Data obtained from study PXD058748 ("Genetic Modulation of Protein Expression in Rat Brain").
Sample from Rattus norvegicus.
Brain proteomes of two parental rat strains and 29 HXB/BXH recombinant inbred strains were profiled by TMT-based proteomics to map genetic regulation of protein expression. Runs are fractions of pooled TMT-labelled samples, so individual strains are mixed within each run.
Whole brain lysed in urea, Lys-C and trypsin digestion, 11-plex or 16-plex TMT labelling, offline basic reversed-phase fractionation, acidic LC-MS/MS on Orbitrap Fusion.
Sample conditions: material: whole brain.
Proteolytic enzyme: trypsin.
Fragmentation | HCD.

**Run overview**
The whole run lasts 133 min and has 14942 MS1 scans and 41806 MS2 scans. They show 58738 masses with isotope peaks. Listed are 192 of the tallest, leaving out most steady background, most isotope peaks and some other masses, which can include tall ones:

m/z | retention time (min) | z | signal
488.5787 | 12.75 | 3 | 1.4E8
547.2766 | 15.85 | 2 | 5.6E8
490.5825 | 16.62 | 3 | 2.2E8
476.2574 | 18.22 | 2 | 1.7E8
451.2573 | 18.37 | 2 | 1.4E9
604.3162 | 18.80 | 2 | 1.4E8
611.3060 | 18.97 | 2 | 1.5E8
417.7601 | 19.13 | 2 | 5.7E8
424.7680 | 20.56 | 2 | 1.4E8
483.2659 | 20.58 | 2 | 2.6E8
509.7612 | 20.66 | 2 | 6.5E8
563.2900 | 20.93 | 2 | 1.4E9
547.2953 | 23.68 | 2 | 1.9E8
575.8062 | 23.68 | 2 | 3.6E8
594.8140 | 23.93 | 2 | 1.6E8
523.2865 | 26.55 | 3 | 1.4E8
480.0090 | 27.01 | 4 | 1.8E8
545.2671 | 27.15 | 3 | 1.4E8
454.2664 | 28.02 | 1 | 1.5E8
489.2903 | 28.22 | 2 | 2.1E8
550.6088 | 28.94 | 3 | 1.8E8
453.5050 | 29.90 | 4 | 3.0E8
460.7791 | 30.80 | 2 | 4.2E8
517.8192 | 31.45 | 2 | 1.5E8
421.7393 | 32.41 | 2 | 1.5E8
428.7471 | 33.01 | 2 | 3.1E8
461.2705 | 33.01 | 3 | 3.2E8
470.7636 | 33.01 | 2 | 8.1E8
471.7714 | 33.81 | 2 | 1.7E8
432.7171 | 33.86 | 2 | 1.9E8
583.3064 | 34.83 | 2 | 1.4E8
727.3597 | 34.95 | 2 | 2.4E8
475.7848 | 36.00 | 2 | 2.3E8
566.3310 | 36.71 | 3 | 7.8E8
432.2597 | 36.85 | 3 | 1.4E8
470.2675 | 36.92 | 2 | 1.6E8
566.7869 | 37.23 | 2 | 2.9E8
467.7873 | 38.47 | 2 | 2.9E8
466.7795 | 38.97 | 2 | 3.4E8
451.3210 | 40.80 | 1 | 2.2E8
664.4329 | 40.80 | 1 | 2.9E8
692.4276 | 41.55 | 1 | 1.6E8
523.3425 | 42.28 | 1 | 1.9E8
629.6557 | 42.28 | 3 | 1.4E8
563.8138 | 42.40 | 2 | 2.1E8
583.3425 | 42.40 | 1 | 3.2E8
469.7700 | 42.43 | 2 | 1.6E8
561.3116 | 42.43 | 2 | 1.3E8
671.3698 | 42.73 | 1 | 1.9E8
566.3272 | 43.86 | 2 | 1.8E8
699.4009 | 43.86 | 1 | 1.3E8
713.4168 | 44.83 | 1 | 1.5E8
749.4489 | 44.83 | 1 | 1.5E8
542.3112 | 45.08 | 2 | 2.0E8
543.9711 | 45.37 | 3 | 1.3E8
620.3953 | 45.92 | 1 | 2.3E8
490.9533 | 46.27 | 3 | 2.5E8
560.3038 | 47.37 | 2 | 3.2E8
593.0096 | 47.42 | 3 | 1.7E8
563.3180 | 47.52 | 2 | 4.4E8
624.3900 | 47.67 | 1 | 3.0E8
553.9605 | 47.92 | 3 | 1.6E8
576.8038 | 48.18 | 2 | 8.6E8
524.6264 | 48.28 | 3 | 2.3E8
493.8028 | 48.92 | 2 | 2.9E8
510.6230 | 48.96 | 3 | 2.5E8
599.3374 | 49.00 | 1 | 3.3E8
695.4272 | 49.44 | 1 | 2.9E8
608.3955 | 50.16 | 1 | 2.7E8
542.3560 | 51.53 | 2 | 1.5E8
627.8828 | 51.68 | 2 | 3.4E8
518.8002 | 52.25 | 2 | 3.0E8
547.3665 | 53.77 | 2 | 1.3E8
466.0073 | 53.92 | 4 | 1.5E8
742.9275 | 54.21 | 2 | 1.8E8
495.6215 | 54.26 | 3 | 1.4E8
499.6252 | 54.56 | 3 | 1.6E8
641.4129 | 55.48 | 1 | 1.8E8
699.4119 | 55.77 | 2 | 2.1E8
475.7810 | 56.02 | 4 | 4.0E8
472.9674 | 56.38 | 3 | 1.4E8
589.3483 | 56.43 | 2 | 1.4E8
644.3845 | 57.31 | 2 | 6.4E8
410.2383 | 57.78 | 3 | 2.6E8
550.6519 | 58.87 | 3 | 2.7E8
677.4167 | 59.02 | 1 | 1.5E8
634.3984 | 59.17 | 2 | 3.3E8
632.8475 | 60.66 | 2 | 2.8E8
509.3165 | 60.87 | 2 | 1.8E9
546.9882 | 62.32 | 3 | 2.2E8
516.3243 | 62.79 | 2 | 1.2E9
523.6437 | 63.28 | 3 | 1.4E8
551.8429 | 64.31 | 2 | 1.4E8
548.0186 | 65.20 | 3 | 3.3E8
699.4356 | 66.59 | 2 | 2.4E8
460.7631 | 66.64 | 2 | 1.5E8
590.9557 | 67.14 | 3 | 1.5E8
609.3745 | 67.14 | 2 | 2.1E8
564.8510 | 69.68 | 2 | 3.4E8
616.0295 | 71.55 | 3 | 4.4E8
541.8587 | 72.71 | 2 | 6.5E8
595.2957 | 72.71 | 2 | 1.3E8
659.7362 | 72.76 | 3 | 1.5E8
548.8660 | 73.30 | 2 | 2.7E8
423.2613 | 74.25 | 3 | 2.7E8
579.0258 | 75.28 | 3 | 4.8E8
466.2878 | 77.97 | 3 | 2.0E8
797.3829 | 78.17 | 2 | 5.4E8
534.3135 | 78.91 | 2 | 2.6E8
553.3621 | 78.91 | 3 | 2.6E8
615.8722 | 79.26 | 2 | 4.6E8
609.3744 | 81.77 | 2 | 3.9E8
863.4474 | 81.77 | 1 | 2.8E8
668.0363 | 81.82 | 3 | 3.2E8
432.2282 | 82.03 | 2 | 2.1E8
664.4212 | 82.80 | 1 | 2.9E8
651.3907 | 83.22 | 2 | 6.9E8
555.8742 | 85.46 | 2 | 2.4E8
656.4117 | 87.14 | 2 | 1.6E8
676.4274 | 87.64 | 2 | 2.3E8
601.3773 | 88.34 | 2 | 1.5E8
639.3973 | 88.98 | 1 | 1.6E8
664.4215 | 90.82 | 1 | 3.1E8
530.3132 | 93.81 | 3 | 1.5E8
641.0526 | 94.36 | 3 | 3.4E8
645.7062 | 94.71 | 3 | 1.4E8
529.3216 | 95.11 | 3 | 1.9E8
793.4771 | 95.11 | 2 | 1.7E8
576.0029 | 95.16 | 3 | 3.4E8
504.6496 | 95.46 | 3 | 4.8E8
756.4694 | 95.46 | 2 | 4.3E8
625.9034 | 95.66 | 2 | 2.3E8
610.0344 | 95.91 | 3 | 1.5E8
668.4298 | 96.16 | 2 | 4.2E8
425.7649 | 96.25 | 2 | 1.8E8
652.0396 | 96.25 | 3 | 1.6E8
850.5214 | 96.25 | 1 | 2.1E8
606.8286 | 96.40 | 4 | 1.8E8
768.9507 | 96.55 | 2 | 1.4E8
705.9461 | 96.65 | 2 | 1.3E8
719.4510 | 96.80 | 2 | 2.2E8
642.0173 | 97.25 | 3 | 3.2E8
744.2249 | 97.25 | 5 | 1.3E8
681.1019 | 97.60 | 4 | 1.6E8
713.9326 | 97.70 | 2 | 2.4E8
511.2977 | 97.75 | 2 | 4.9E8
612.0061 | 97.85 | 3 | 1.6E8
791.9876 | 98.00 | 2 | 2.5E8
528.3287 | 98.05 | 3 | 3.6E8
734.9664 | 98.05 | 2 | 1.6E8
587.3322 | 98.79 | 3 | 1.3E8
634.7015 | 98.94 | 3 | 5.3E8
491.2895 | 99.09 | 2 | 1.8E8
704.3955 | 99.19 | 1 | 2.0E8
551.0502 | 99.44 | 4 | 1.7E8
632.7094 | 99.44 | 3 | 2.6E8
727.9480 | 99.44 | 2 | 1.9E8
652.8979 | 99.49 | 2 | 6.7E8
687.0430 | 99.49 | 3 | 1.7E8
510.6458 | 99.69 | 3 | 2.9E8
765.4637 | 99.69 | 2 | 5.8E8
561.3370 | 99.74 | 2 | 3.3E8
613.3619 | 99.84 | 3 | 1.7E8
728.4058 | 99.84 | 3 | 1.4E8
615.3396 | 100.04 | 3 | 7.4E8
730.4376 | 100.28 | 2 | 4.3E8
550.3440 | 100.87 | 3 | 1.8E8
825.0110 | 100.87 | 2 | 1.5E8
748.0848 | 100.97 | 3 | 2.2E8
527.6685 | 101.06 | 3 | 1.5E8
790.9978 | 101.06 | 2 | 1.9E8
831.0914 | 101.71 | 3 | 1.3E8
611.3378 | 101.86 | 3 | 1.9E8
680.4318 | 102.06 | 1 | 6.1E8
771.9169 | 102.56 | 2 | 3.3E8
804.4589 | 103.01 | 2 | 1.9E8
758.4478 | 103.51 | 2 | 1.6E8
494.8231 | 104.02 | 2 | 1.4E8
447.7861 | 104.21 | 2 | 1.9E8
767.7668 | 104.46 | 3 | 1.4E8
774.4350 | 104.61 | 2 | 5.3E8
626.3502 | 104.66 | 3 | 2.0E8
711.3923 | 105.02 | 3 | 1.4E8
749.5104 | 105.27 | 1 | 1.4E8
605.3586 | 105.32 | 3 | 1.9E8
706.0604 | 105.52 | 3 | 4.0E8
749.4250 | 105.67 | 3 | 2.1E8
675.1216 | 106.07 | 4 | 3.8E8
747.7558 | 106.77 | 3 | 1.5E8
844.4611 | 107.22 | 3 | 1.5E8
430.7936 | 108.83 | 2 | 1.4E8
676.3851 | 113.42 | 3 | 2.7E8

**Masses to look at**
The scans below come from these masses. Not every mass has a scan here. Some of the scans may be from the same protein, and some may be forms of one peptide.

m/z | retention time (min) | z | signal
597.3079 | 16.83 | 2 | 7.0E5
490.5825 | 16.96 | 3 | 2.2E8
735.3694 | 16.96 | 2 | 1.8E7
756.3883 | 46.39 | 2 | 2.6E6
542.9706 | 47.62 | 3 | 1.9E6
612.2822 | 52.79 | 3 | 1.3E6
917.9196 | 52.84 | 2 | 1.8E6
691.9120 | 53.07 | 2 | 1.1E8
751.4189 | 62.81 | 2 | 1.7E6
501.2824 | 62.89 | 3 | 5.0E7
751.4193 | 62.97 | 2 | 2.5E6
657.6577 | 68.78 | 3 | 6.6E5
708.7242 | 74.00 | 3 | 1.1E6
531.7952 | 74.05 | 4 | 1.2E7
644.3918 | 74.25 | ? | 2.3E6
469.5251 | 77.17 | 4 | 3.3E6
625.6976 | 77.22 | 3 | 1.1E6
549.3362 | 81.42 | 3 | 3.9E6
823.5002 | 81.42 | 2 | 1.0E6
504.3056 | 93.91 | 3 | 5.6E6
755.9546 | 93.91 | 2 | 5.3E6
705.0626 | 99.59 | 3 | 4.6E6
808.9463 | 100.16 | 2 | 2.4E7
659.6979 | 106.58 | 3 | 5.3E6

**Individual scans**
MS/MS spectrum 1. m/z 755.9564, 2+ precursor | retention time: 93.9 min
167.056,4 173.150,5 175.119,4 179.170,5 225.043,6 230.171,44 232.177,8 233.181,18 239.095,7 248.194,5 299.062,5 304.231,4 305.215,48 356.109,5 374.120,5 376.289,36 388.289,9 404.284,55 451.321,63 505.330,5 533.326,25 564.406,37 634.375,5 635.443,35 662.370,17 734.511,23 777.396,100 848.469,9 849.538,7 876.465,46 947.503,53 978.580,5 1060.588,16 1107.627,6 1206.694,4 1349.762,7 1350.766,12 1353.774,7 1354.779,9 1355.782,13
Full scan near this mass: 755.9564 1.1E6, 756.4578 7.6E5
Proposed peptide: (tmtpro)-VEEDVALK(tmtpro) [near certain]
Protein: Serine/threonine-protein phosphatase (Ppp3cc, E2CWF0)
Fragment assignments:
451.321: y1
564.406: y2
635.443: y3
734.511: y4
849.538: y5
978.580: y6
1107.627: y7
404.284: b1
533.326: b2
662.370: b3
777.396: b4
876.465: b5
947.503: b6
1060.588: b7
376.289: a1
505.330: a2
634.375: a3
848.469: a5
356.109: EED-H2O internal
374.120: EED internal
305.215: intact tag

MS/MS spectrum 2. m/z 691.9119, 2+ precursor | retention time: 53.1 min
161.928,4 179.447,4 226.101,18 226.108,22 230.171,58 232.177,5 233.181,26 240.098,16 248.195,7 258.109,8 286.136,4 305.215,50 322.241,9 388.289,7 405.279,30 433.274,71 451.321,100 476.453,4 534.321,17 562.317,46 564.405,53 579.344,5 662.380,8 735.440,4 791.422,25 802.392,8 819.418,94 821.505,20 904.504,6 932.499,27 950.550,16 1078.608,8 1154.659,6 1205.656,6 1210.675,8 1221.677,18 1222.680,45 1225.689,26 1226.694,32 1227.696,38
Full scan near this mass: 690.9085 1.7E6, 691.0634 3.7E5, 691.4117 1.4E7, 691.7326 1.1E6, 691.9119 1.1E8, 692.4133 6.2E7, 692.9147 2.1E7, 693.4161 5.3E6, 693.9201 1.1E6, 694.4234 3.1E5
Proposed peptide: no peptide assigned

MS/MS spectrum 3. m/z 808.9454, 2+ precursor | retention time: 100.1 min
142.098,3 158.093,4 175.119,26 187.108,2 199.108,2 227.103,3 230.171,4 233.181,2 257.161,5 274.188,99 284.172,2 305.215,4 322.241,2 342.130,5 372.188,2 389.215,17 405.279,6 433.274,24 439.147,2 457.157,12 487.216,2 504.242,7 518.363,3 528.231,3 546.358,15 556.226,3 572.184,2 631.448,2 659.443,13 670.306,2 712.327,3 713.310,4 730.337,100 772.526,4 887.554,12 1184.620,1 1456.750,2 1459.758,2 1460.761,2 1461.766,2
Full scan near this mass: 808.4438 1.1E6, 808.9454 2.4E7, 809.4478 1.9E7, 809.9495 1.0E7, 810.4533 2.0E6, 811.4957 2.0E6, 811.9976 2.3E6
Proposed peptide: (tmtpro)-QLLIDPEDDVR [near certain]
Protein: Cadherin-2 (Cdh2, Q9Z1Y3)
Fragment assignments:
175.119: y1
274.188: y2
389.215: y3
504.242: y4
730.337: y6
1184.620: y10
433.274: b1
546.358: b2
659.443: b3
772.526: b4
887.554: b5
158.093: y1-NH3
257.161: y2-NH3
372.188: y3-NH3
487.216: y4-NH3
712.327: y6-H2O
713.310: y6-NH3
405.279: a1
518.363: a2
631.448: a3
199.108: PE-CO internal
227.103: PE internal
342.130: DPE internal
457.157: DPED internal
556.226: PEDDV internal
305.215: intact tag

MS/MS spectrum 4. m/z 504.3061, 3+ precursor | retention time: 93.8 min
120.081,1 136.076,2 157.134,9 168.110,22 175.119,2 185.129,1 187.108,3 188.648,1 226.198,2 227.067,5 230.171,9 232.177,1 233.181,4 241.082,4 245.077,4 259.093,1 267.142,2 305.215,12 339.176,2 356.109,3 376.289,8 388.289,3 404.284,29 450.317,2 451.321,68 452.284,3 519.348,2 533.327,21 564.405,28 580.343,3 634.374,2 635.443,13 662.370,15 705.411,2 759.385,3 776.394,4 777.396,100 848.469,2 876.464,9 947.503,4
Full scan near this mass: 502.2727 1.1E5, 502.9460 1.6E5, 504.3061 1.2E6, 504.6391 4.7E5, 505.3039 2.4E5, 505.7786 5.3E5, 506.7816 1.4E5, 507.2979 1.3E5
Same neutral mass as scan 1, at another charge and at about the same time. Recurring here: scan 1's b2, b3, b4, b5, b6, y1, y2 and y3.
Proposed peptide: (tmtpro)-VEEDVALK(tmtpro) [near certain]
Protein: Serine/threonine-protein phosphatase (Ppp3cc, E2CWF0)
Fragment assignments:
451.321: y1
564.405: y2
635.443: y3
404.284: b1
533.327: b2
662.370: b3
777.396: b4
876.464: b5
947.503: b6
759.385: b4-H2O
376.289: a1
634.374: a3
848.469: a5
157.134: AL-CO internal
185.129: AL internal
227.067: ED-H2O internal
241.082: EE-H2O internal
245.077: ED internal
259.093: EE internal
305.215: intact tag

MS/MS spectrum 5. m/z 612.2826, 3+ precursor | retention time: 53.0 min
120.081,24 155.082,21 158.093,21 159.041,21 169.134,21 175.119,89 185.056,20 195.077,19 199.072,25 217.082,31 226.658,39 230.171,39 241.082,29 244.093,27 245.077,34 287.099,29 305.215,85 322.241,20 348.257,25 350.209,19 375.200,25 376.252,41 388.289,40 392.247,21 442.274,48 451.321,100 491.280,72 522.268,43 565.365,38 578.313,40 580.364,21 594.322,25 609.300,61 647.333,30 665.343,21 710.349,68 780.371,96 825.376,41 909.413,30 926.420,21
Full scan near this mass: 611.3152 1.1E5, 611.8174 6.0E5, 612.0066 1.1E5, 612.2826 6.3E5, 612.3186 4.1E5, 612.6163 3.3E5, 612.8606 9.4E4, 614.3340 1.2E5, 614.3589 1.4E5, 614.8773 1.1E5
Proposed peptide: (tmtpro)-ADSSDETDTSFAER [near certain]
Protein: Isoform L of Band 4.1-like protein 1 (Epb41l1, Q9WTP0-2) (or a close relative)
Fragment assignments:
175.119: y1
375.200: y3
522.268: y4
609.300: y5
710.349: y6
825.376: y7
926.420: y8
376.252: b1
491.280: b2
578.313: b3
665.343: b4
780.371: b5
909.413: b6
158.093: y1-NH3
647.333: b4-H2O
348.257: a1
199.072: TD-H2O internal
217.082: TD internal
245.077: DE internal
120.081: Imm-F
305.215: intact tag

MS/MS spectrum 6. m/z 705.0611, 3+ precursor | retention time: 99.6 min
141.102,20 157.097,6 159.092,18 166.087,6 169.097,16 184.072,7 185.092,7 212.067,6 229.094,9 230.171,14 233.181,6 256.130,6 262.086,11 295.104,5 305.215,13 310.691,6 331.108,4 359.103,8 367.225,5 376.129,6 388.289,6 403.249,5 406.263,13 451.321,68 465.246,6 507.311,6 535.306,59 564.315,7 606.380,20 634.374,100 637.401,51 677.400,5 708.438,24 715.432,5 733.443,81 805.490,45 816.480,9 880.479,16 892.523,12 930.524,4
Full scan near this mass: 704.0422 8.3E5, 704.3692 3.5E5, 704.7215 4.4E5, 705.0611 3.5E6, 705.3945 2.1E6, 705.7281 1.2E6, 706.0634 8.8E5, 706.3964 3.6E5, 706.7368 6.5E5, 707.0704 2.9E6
Proposed peptide: (tmtpro)-TEVVM(ox)NNLSPAWK(tmtpro) [near certain]
Protein: Copine 4 (Cpne4, A0ABK0LVU1)
Fragment assignments:
451.321: y1
637.401: y2
708.438: y3
805.490: y4
403.249: y4++
892.523: y5
406.263: b1
535.306: b2
634.374: b3
733.443: b4
880.479: b5
310.691: y2-NH3++
715.432: b4-H2O
816.480: b5-CH4SO
930.524: b6-CH4SO
507.311: a2
606.380: a3
141.102: PA-CO internal
157.097: SP-CO internal
169.097: PA internal
185.092: SP internal
229.094: NN internal
256.130: SPA internal
262.086: M(ox)N internal
376.129: M(ox)NN internal
159.092: Imm-W
305.215: intact tag

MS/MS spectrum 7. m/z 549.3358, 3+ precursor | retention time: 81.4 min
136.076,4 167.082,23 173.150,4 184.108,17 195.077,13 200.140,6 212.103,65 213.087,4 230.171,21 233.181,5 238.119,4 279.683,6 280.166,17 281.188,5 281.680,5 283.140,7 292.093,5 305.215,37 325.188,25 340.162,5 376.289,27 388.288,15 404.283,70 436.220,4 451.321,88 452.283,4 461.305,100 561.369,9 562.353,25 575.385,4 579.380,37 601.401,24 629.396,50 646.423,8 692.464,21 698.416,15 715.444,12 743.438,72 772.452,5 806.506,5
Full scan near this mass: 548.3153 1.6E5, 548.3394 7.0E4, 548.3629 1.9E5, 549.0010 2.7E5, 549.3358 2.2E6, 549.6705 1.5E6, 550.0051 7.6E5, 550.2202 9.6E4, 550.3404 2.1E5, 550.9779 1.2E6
Proposed peptide: (tmtpro)-VGPANPNLQK(tmtpro) [near certain]
Protein: Carbonic anhydrase 1 (Ca1, B0BNN3)
Fragment assignments:
451.321: y1
579.380: y2
692.464: y3
806.506: y4
452.283: y5++
404.283: b1
461.305: b2
629.396: b4
743.438: b5
561.369: y2-H2O
562.353: y2-NH3
281.680: y2-NH3++
376.289: a1
601.401: a4
715.444: a5
184.108: NP-CO internal
212.103: NP internal
283.140: PAN internal
325.188: PNL internal
340.162: GPAN internal
305.215: intact tag

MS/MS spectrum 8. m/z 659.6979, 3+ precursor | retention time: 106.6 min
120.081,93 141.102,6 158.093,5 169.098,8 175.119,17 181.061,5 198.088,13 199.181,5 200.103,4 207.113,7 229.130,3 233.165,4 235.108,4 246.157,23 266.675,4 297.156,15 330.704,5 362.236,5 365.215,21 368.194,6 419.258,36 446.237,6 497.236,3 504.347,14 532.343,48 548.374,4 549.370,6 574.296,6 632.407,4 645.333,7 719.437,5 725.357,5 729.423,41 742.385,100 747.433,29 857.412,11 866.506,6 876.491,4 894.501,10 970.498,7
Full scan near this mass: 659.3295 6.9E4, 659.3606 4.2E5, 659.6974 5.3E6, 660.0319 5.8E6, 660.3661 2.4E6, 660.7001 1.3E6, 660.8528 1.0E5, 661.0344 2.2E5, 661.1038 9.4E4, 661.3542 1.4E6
Proposed peptide: (tmtpro)-GGLQSFLLDPAQAEAR [near certain]
Protein: Isoform L of Band 4.1-like protein 1 (Epb41l1, Q9WTP0-2) (or a close relative)
Fragment assignments:
175.119: y1
246.157: y2
446.237: y4
574.296: y5
645.333: y6
742.385: y7
857.412: y8
970.498: y9
362.236: b1
419.258: b2
532.343: b3
747.433: b5
894.501: b6
158.093: y1-NH3
229.130: y2-NH3
725.357: y7-NH3
729.423: b5-H2O
876.491: b6-H2O
504.347: a3
719.437: a5
866.506: a6
141.102: PA-CO internal
169.098: PA internal
200.103: AQ internal
207.113: SF-CO internal
235.108: SF internal
297.156: PAQ internal
368.194: PAQA internal
497.236: PAQAE internal
120.081: Imm-F

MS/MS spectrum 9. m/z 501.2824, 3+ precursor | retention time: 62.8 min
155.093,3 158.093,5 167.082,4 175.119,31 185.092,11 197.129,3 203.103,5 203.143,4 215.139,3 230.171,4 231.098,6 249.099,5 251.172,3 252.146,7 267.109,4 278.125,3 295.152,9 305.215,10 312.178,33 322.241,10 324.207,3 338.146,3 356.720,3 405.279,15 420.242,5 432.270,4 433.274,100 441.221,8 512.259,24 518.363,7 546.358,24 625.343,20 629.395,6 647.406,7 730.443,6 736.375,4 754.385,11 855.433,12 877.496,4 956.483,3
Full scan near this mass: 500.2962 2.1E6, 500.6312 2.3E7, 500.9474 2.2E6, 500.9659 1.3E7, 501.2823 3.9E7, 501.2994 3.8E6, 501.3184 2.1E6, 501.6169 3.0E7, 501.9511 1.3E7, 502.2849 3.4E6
Proposed peptide: (tmtpro)-QITTELAEHR [near certain]
Protein: Pleckstrin and Sec7 domain containing 3 (Psd3, D4A404)
Fragment assignments:
175.119: y1
312.178: y2
441.221: y3
512.259: y4
625.343: y5
754.385: y6
855.433: y7
956.483: y8
433.274: b1
546.358: b2
647.406: b3
877.496: b5
158.093: y1-NH3
295.152: y2-NH3
736.375: y6-H2O
629.395: b3-H2O
730.443: b4-H2O
405.279: a1
518.363: a2
185.092: TT-H2O internal
197.129: IT-H2O internal
203.103: TT internal
215.139: IT internal
231.098: TE internal
249.099: EH-H2O internal
267.109: EH internal
338.146: AEH internal
305.215: intact tag

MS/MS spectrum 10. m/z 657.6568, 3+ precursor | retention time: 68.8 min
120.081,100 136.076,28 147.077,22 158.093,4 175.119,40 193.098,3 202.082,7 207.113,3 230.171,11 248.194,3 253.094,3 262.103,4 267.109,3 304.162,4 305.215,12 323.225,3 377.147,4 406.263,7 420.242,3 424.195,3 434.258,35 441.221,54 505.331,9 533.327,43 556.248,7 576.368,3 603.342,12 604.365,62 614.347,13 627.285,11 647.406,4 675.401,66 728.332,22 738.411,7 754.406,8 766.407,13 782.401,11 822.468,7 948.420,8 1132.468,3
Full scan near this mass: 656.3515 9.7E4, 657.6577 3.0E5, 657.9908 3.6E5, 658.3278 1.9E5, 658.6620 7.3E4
Proposed peptide: (tmtpro)-EVAAFSNGYTADHER [near certain]
Protein: Tumor necrosis factor receptor superfamily member 21 (Tnfrsf21, D3ZF92)
Fragment assignments:
175.119: y1
304.162: y2
441.221: y3
556.248: y4
627.285: y5
728.332: y6
948.420: y8
434.258: b1
533.327: b2
604.365: b3
675.401: b4
822.468: b5
158.093: y1-NH3
424.195: y3-NH3
1132.468: y10-NH3
406.263: a1
505.331: a2
576.368: a3
647.406: a4
202.082: SN internal
253.094: DH internal
267.109: HE internal
120.081: Imm-F
136.076: Imm-Y
305.215: intact tag

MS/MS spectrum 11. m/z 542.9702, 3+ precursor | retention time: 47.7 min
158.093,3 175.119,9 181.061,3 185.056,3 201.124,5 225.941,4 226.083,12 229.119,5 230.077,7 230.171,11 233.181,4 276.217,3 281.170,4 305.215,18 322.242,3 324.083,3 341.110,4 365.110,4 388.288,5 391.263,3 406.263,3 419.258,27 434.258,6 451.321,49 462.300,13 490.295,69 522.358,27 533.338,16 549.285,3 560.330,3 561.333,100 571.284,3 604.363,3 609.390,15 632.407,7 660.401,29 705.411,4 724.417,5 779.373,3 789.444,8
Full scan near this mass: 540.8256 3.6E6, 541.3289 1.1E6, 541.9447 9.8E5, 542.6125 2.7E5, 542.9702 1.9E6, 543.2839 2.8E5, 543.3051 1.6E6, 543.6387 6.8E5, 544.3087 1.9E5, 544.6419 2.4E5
Proposed peptide: (tmtpro)-NAAVENDSAK(tmtpro) [near certain]
Protein: Leucine zipper protein 1 (Luzp1, Q9ESV1)
Fragment assignments:
451.321: y1
522.358: y2
609.390: y3
724.417: y4
419.258: b1
490.295: b2
561.333: b3
660.401: b4
789.444: b5
391.263: a1
462.300: a2
533.338: a3
632.407: a4
201.124: VE-CO internal
229.119: VE internal
230.077: ND internal
305.215: intact tag

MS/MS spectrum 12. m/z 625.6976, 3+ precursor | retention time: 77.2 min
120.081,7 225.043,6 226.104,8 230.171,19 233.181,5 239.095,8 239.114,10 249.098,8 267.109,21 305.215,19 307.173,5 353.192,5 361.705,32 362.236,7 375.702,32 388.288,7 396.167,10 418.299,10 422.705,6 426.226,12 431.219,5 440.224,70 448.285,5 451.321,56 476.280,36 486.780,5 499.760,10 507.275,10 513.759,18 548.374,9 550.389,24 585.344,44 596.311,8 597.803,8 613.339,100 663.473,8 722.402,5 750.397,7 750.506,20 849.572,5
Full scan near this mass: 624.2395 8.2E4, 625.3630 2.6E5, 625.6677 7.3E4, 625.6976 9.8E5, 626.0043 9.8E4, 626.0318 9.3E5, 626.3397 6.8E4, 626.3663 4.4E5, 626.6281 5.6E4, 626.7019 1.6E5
Proposed peptide: (tmtpro)-GNHHEFVSLVK(tmtpro) [near certain]
Protein: Similar to Vacuolar protein sorting 26 homolog (VPS26 protein homolog), isoform CRA_a (Vps26b, M0R4K2)
Fragment assignments:
451.321: y1
550.389: y2
663.473: y3
750.506: y4
849.572: y5
362.236: b1
476.280: b2
613.339: b3
307.173: b3++
750.397: b4
375.702: b4++
440.224: b5++
513.759: b6++
596.311: b3-NH3
431.219: b5-H2O++
597.803: b8-H2O++
448.285: a2
585.344: a3
722.402: a4
239.114: HE-CO internal
249.098: HE-H2O internal
267.109: HE internal
120.081: Imm-F
305.215: intact tag

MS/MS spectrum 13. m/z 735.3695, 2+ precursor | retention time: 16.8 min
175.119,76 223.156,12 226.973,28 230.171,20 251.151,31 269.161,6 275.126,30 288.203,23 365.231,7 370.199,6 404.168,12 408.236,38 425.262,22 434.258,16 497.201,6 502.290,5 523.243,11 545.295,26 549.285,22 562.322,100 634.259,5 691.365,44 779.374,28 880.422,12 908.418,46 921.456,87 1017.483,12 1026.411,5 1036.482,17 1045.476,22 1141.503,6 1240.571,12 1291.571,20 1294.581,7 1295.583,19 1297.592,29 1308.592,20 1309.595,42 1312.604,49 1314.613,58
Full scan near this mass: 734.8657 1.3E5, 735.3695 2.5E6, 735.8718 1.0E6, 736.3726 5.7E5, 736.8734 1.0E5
Proposed peptide: (tmtpro)-EDTEEHHLR [near certain]
Protein: Heterogeneous nuclear ribonucleoprotein A1 (Hnrnpa1, P04256) (or a close relative)
Fragment assignments:
175.119: y1
288.203: y2
425.262: y3
562.322: y4
691.365: y5
921.456: y7
1036.482: y8
434.258: b1
549.285: b2
779.374: b4
908.418: b5
1045.476: b6
523.243: b6++
408.236: y3-NH3
545.295: y4-NH3
880.422: a5
1017.483: a6
223.156: HL-CO internal
251.151: HL internal
275.126: HH internal
404.168: EHH internal
497.201: TEEH internal

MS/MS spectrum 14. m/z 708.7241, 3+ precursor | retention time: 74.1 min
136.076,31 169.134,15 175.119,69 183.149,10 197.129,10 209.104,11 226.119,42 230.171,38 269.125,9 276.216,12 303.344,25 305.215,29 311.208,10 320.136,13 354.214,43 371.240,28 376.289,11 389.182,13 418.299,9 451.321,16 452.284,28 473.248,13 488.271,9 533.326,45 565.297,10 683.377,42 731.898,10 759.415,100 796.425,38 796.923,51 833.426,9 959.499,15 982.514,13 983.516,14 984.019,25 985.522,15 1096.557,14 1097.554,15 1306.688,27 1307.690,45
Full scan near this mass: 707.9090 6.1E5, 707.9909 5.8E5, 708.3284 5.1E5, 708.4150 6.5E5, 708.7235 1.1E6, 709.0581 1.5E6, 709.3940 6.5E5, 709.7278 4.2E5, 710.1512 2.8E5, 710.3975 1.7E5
Proposed peptide: (tmtpro)-LDERPIHAEPQYPVR [near certain]
Protein: Cadherin-2 (Cdh2, Q9Z1Y3)
Fragment assignments:
175.119: y1
371.240: y3
759.415: y6
959.499: y8
1096.557: y9
1306.688: y11
488.271: y12+++
796.425: y13++
418.299: b1
533.326: b2
683.377: b9++
731.898: b10++
354.214: y3-NH3
169.134: PV-CO internal
197.129: PV internal
209.104: HA internal
226.119: PQ internal
389.182: PQY internal
136.076: Imm-Y
305.215: intact tag
796.923: y13++ M+1
1097.554: y9 M+1

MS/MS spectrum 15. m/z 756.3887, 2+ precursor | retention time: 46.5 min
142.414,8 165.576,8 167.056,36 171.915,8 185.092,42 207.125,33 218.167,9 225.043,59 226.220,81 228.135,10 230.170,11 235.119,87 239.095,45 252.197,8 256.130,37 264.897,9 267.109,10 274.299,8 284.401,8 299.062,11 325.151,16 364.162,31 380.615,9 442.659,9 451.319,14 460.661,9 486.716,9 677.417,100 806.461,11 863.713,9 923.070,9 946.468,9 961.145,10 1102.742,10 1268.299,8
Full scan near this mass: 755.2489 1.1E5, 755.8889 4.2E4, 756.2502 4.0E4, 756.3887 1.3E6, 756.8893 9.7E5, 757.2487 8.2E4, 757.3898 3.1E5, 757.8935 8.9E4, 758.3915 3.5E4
Proposed peptide: (ac)-AAASEPHEPEK(tmtpro) [likely]
Protein: Cytochrome c oxidase assembly protein COX20, mitochondrial (Cox20, A0ABK0KZQ7), if the peptide is right
Fragment assignments:
451.319: y1
677.417: y3
806.461: y4
185.092: b2
256.130: b3
325.151: b4-H2O
228.135: a3
364.162: EPH internal

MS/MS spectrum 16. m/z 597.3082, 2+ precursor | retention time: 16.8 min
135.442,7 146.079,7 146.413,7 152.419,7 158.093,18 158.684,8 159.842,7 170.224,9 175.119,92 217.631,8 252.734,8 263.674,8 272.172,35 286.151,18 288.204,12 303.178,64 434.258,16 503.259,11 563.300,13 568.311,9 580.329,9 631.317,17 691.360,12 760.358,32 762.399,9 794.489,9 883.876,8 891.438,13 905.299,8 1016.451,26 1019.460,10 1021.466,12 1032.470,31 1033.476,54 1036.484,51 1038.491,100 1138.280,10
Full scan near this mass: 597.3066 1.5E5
Proposed peptide: (tmtpro)-EEQAEAGR [near certain]
Protein: Protein phosphatase 6, regulatory subunit 2 (Ppp6r2, A0A0G2JV49)
Fragment assignments:
175.119: y1
303.178: y3
503.259: y5
631.317: y6
760.358: y7
434.258: b1
563.300: b2
691.360: b3
762.399: b4
891.438: b5
158.093: y1-NH3
286.151: y3-NH3

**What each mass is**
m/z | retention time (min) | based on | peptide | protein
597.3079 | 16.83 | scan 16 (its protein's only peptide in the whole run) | (tmtpro)-EEQAEAGR | Ppp6r2 (rests on one peptide)
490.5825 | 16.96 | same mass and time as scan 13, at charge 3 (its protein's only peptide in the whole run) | (tmtpro)-EDTEEHHLR | Hnrnpa1 (or a close relative) (rests on one peptide)
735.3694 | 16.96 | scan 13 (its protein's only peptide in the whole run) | (tmtpro)-EDTEEHHLR | Hnrnpa1 (or a close relative) (rests on one peptide)
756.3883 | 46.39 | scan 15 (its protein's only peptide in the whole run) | (ac)-AAASEPHEPEK(tmtpro) (uncertain) | Cox20, if the peptide is right (rests on one peptide)
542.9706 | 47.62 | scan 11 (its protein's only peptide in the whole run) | (tmtpro)-NAAVENDSAK(tmtpro) | Luzp1 (rests on one peptide)
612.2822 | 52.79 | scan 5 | (tmtpro)-ADSSDETDTSFAER | Epb41l1 (or a close relative)
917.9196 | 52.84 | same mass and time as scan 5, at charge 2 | (tmtpro)-ADSSDETDTSFAER | Epb41l1 (or a close relative)
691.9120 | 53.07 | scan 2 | no label | -
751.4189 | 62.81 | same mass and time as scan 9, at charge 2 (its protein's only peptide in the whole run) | (tmtpro)-QITTELAEHR | Psd3 (rests on one peptide)
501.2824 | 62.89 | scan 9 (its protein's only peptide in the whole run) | (tmtpro)-QITTELAEHR | Psd3 (rests on one peptide)
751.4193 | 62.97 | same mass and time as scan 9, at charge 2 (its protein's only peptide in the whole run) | (tmtpro)-QITTELAEHR | Psd3 (rests on one peptide)
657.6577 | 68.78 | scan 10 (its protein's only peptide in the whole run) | (tmtpro)-EVAAFSNGYTADHER | Tnfrsf21 (rests on one peptide)
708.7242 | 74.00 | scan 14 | (tmtpro)-LDERPIHAEPQYPVR | Cdh2
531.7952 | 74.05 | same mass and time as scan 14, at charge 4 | (tmtpro)-LDERPIHAEPQYPVR | Cdh2
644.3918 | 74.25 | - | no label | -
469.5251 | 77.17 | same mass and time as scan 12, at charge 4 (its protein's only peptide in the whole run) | (tmtpro)-GNHHEFVSLVK(tmtpro) | Vps26b (rests on one peptide)
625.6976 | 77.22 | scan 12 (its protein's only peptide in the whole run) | (tmtpro)-GNHHEFVSLVK(tmtpro) | Vps26b (rests on one peptide)
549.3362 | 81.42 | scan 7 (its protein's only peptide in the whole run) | (tmtpro)-VGPANPNLQK(tmtpro) | Ca1 (rests on one peptide)
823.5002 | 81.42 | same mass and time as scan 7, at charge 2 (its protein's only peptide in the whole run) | (tmtpro)-VGPANPNLQK(tmtpro) | Ca1 (rests on one peptide)
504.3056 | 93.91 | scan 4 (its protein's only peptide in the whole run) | (tmtpro)-VEEDVALK(tmtpro) | Ppp3cc (rests on one peptide)
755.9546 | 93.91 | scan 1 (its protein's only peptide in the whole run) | (tmtpro)-VEEDVALK(tmtpro) | Ppp3cc (rests on one peptide)
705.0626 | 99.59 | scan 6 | (tmtpro)-TEVVM(ox)NNLSPAWK(tmtpro) | Cpne4
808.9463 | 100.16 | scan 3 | (tmtpro)-QLLIDPEDDVR | Cdh2
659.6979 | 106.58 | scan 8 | (tmtpro)-GGLQSFLLDPAQAEAR | Epb41l1 (or a close relative)

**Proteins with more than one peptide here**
- Scans 3 and 14: 2 peptides of Cadherin-2 (Cdh2, Q9Z1Y3). These scans cover residues 757-767 and 809-823 of its 906 residues.
- Scans 5 and 8: 2 peptides of Isoform L of Band 4.1-like protein 1 (Epb41l1, Q9WTP0-2). These scans cover residues 748-777 of its 1551 residues. Each could also come from a close relative.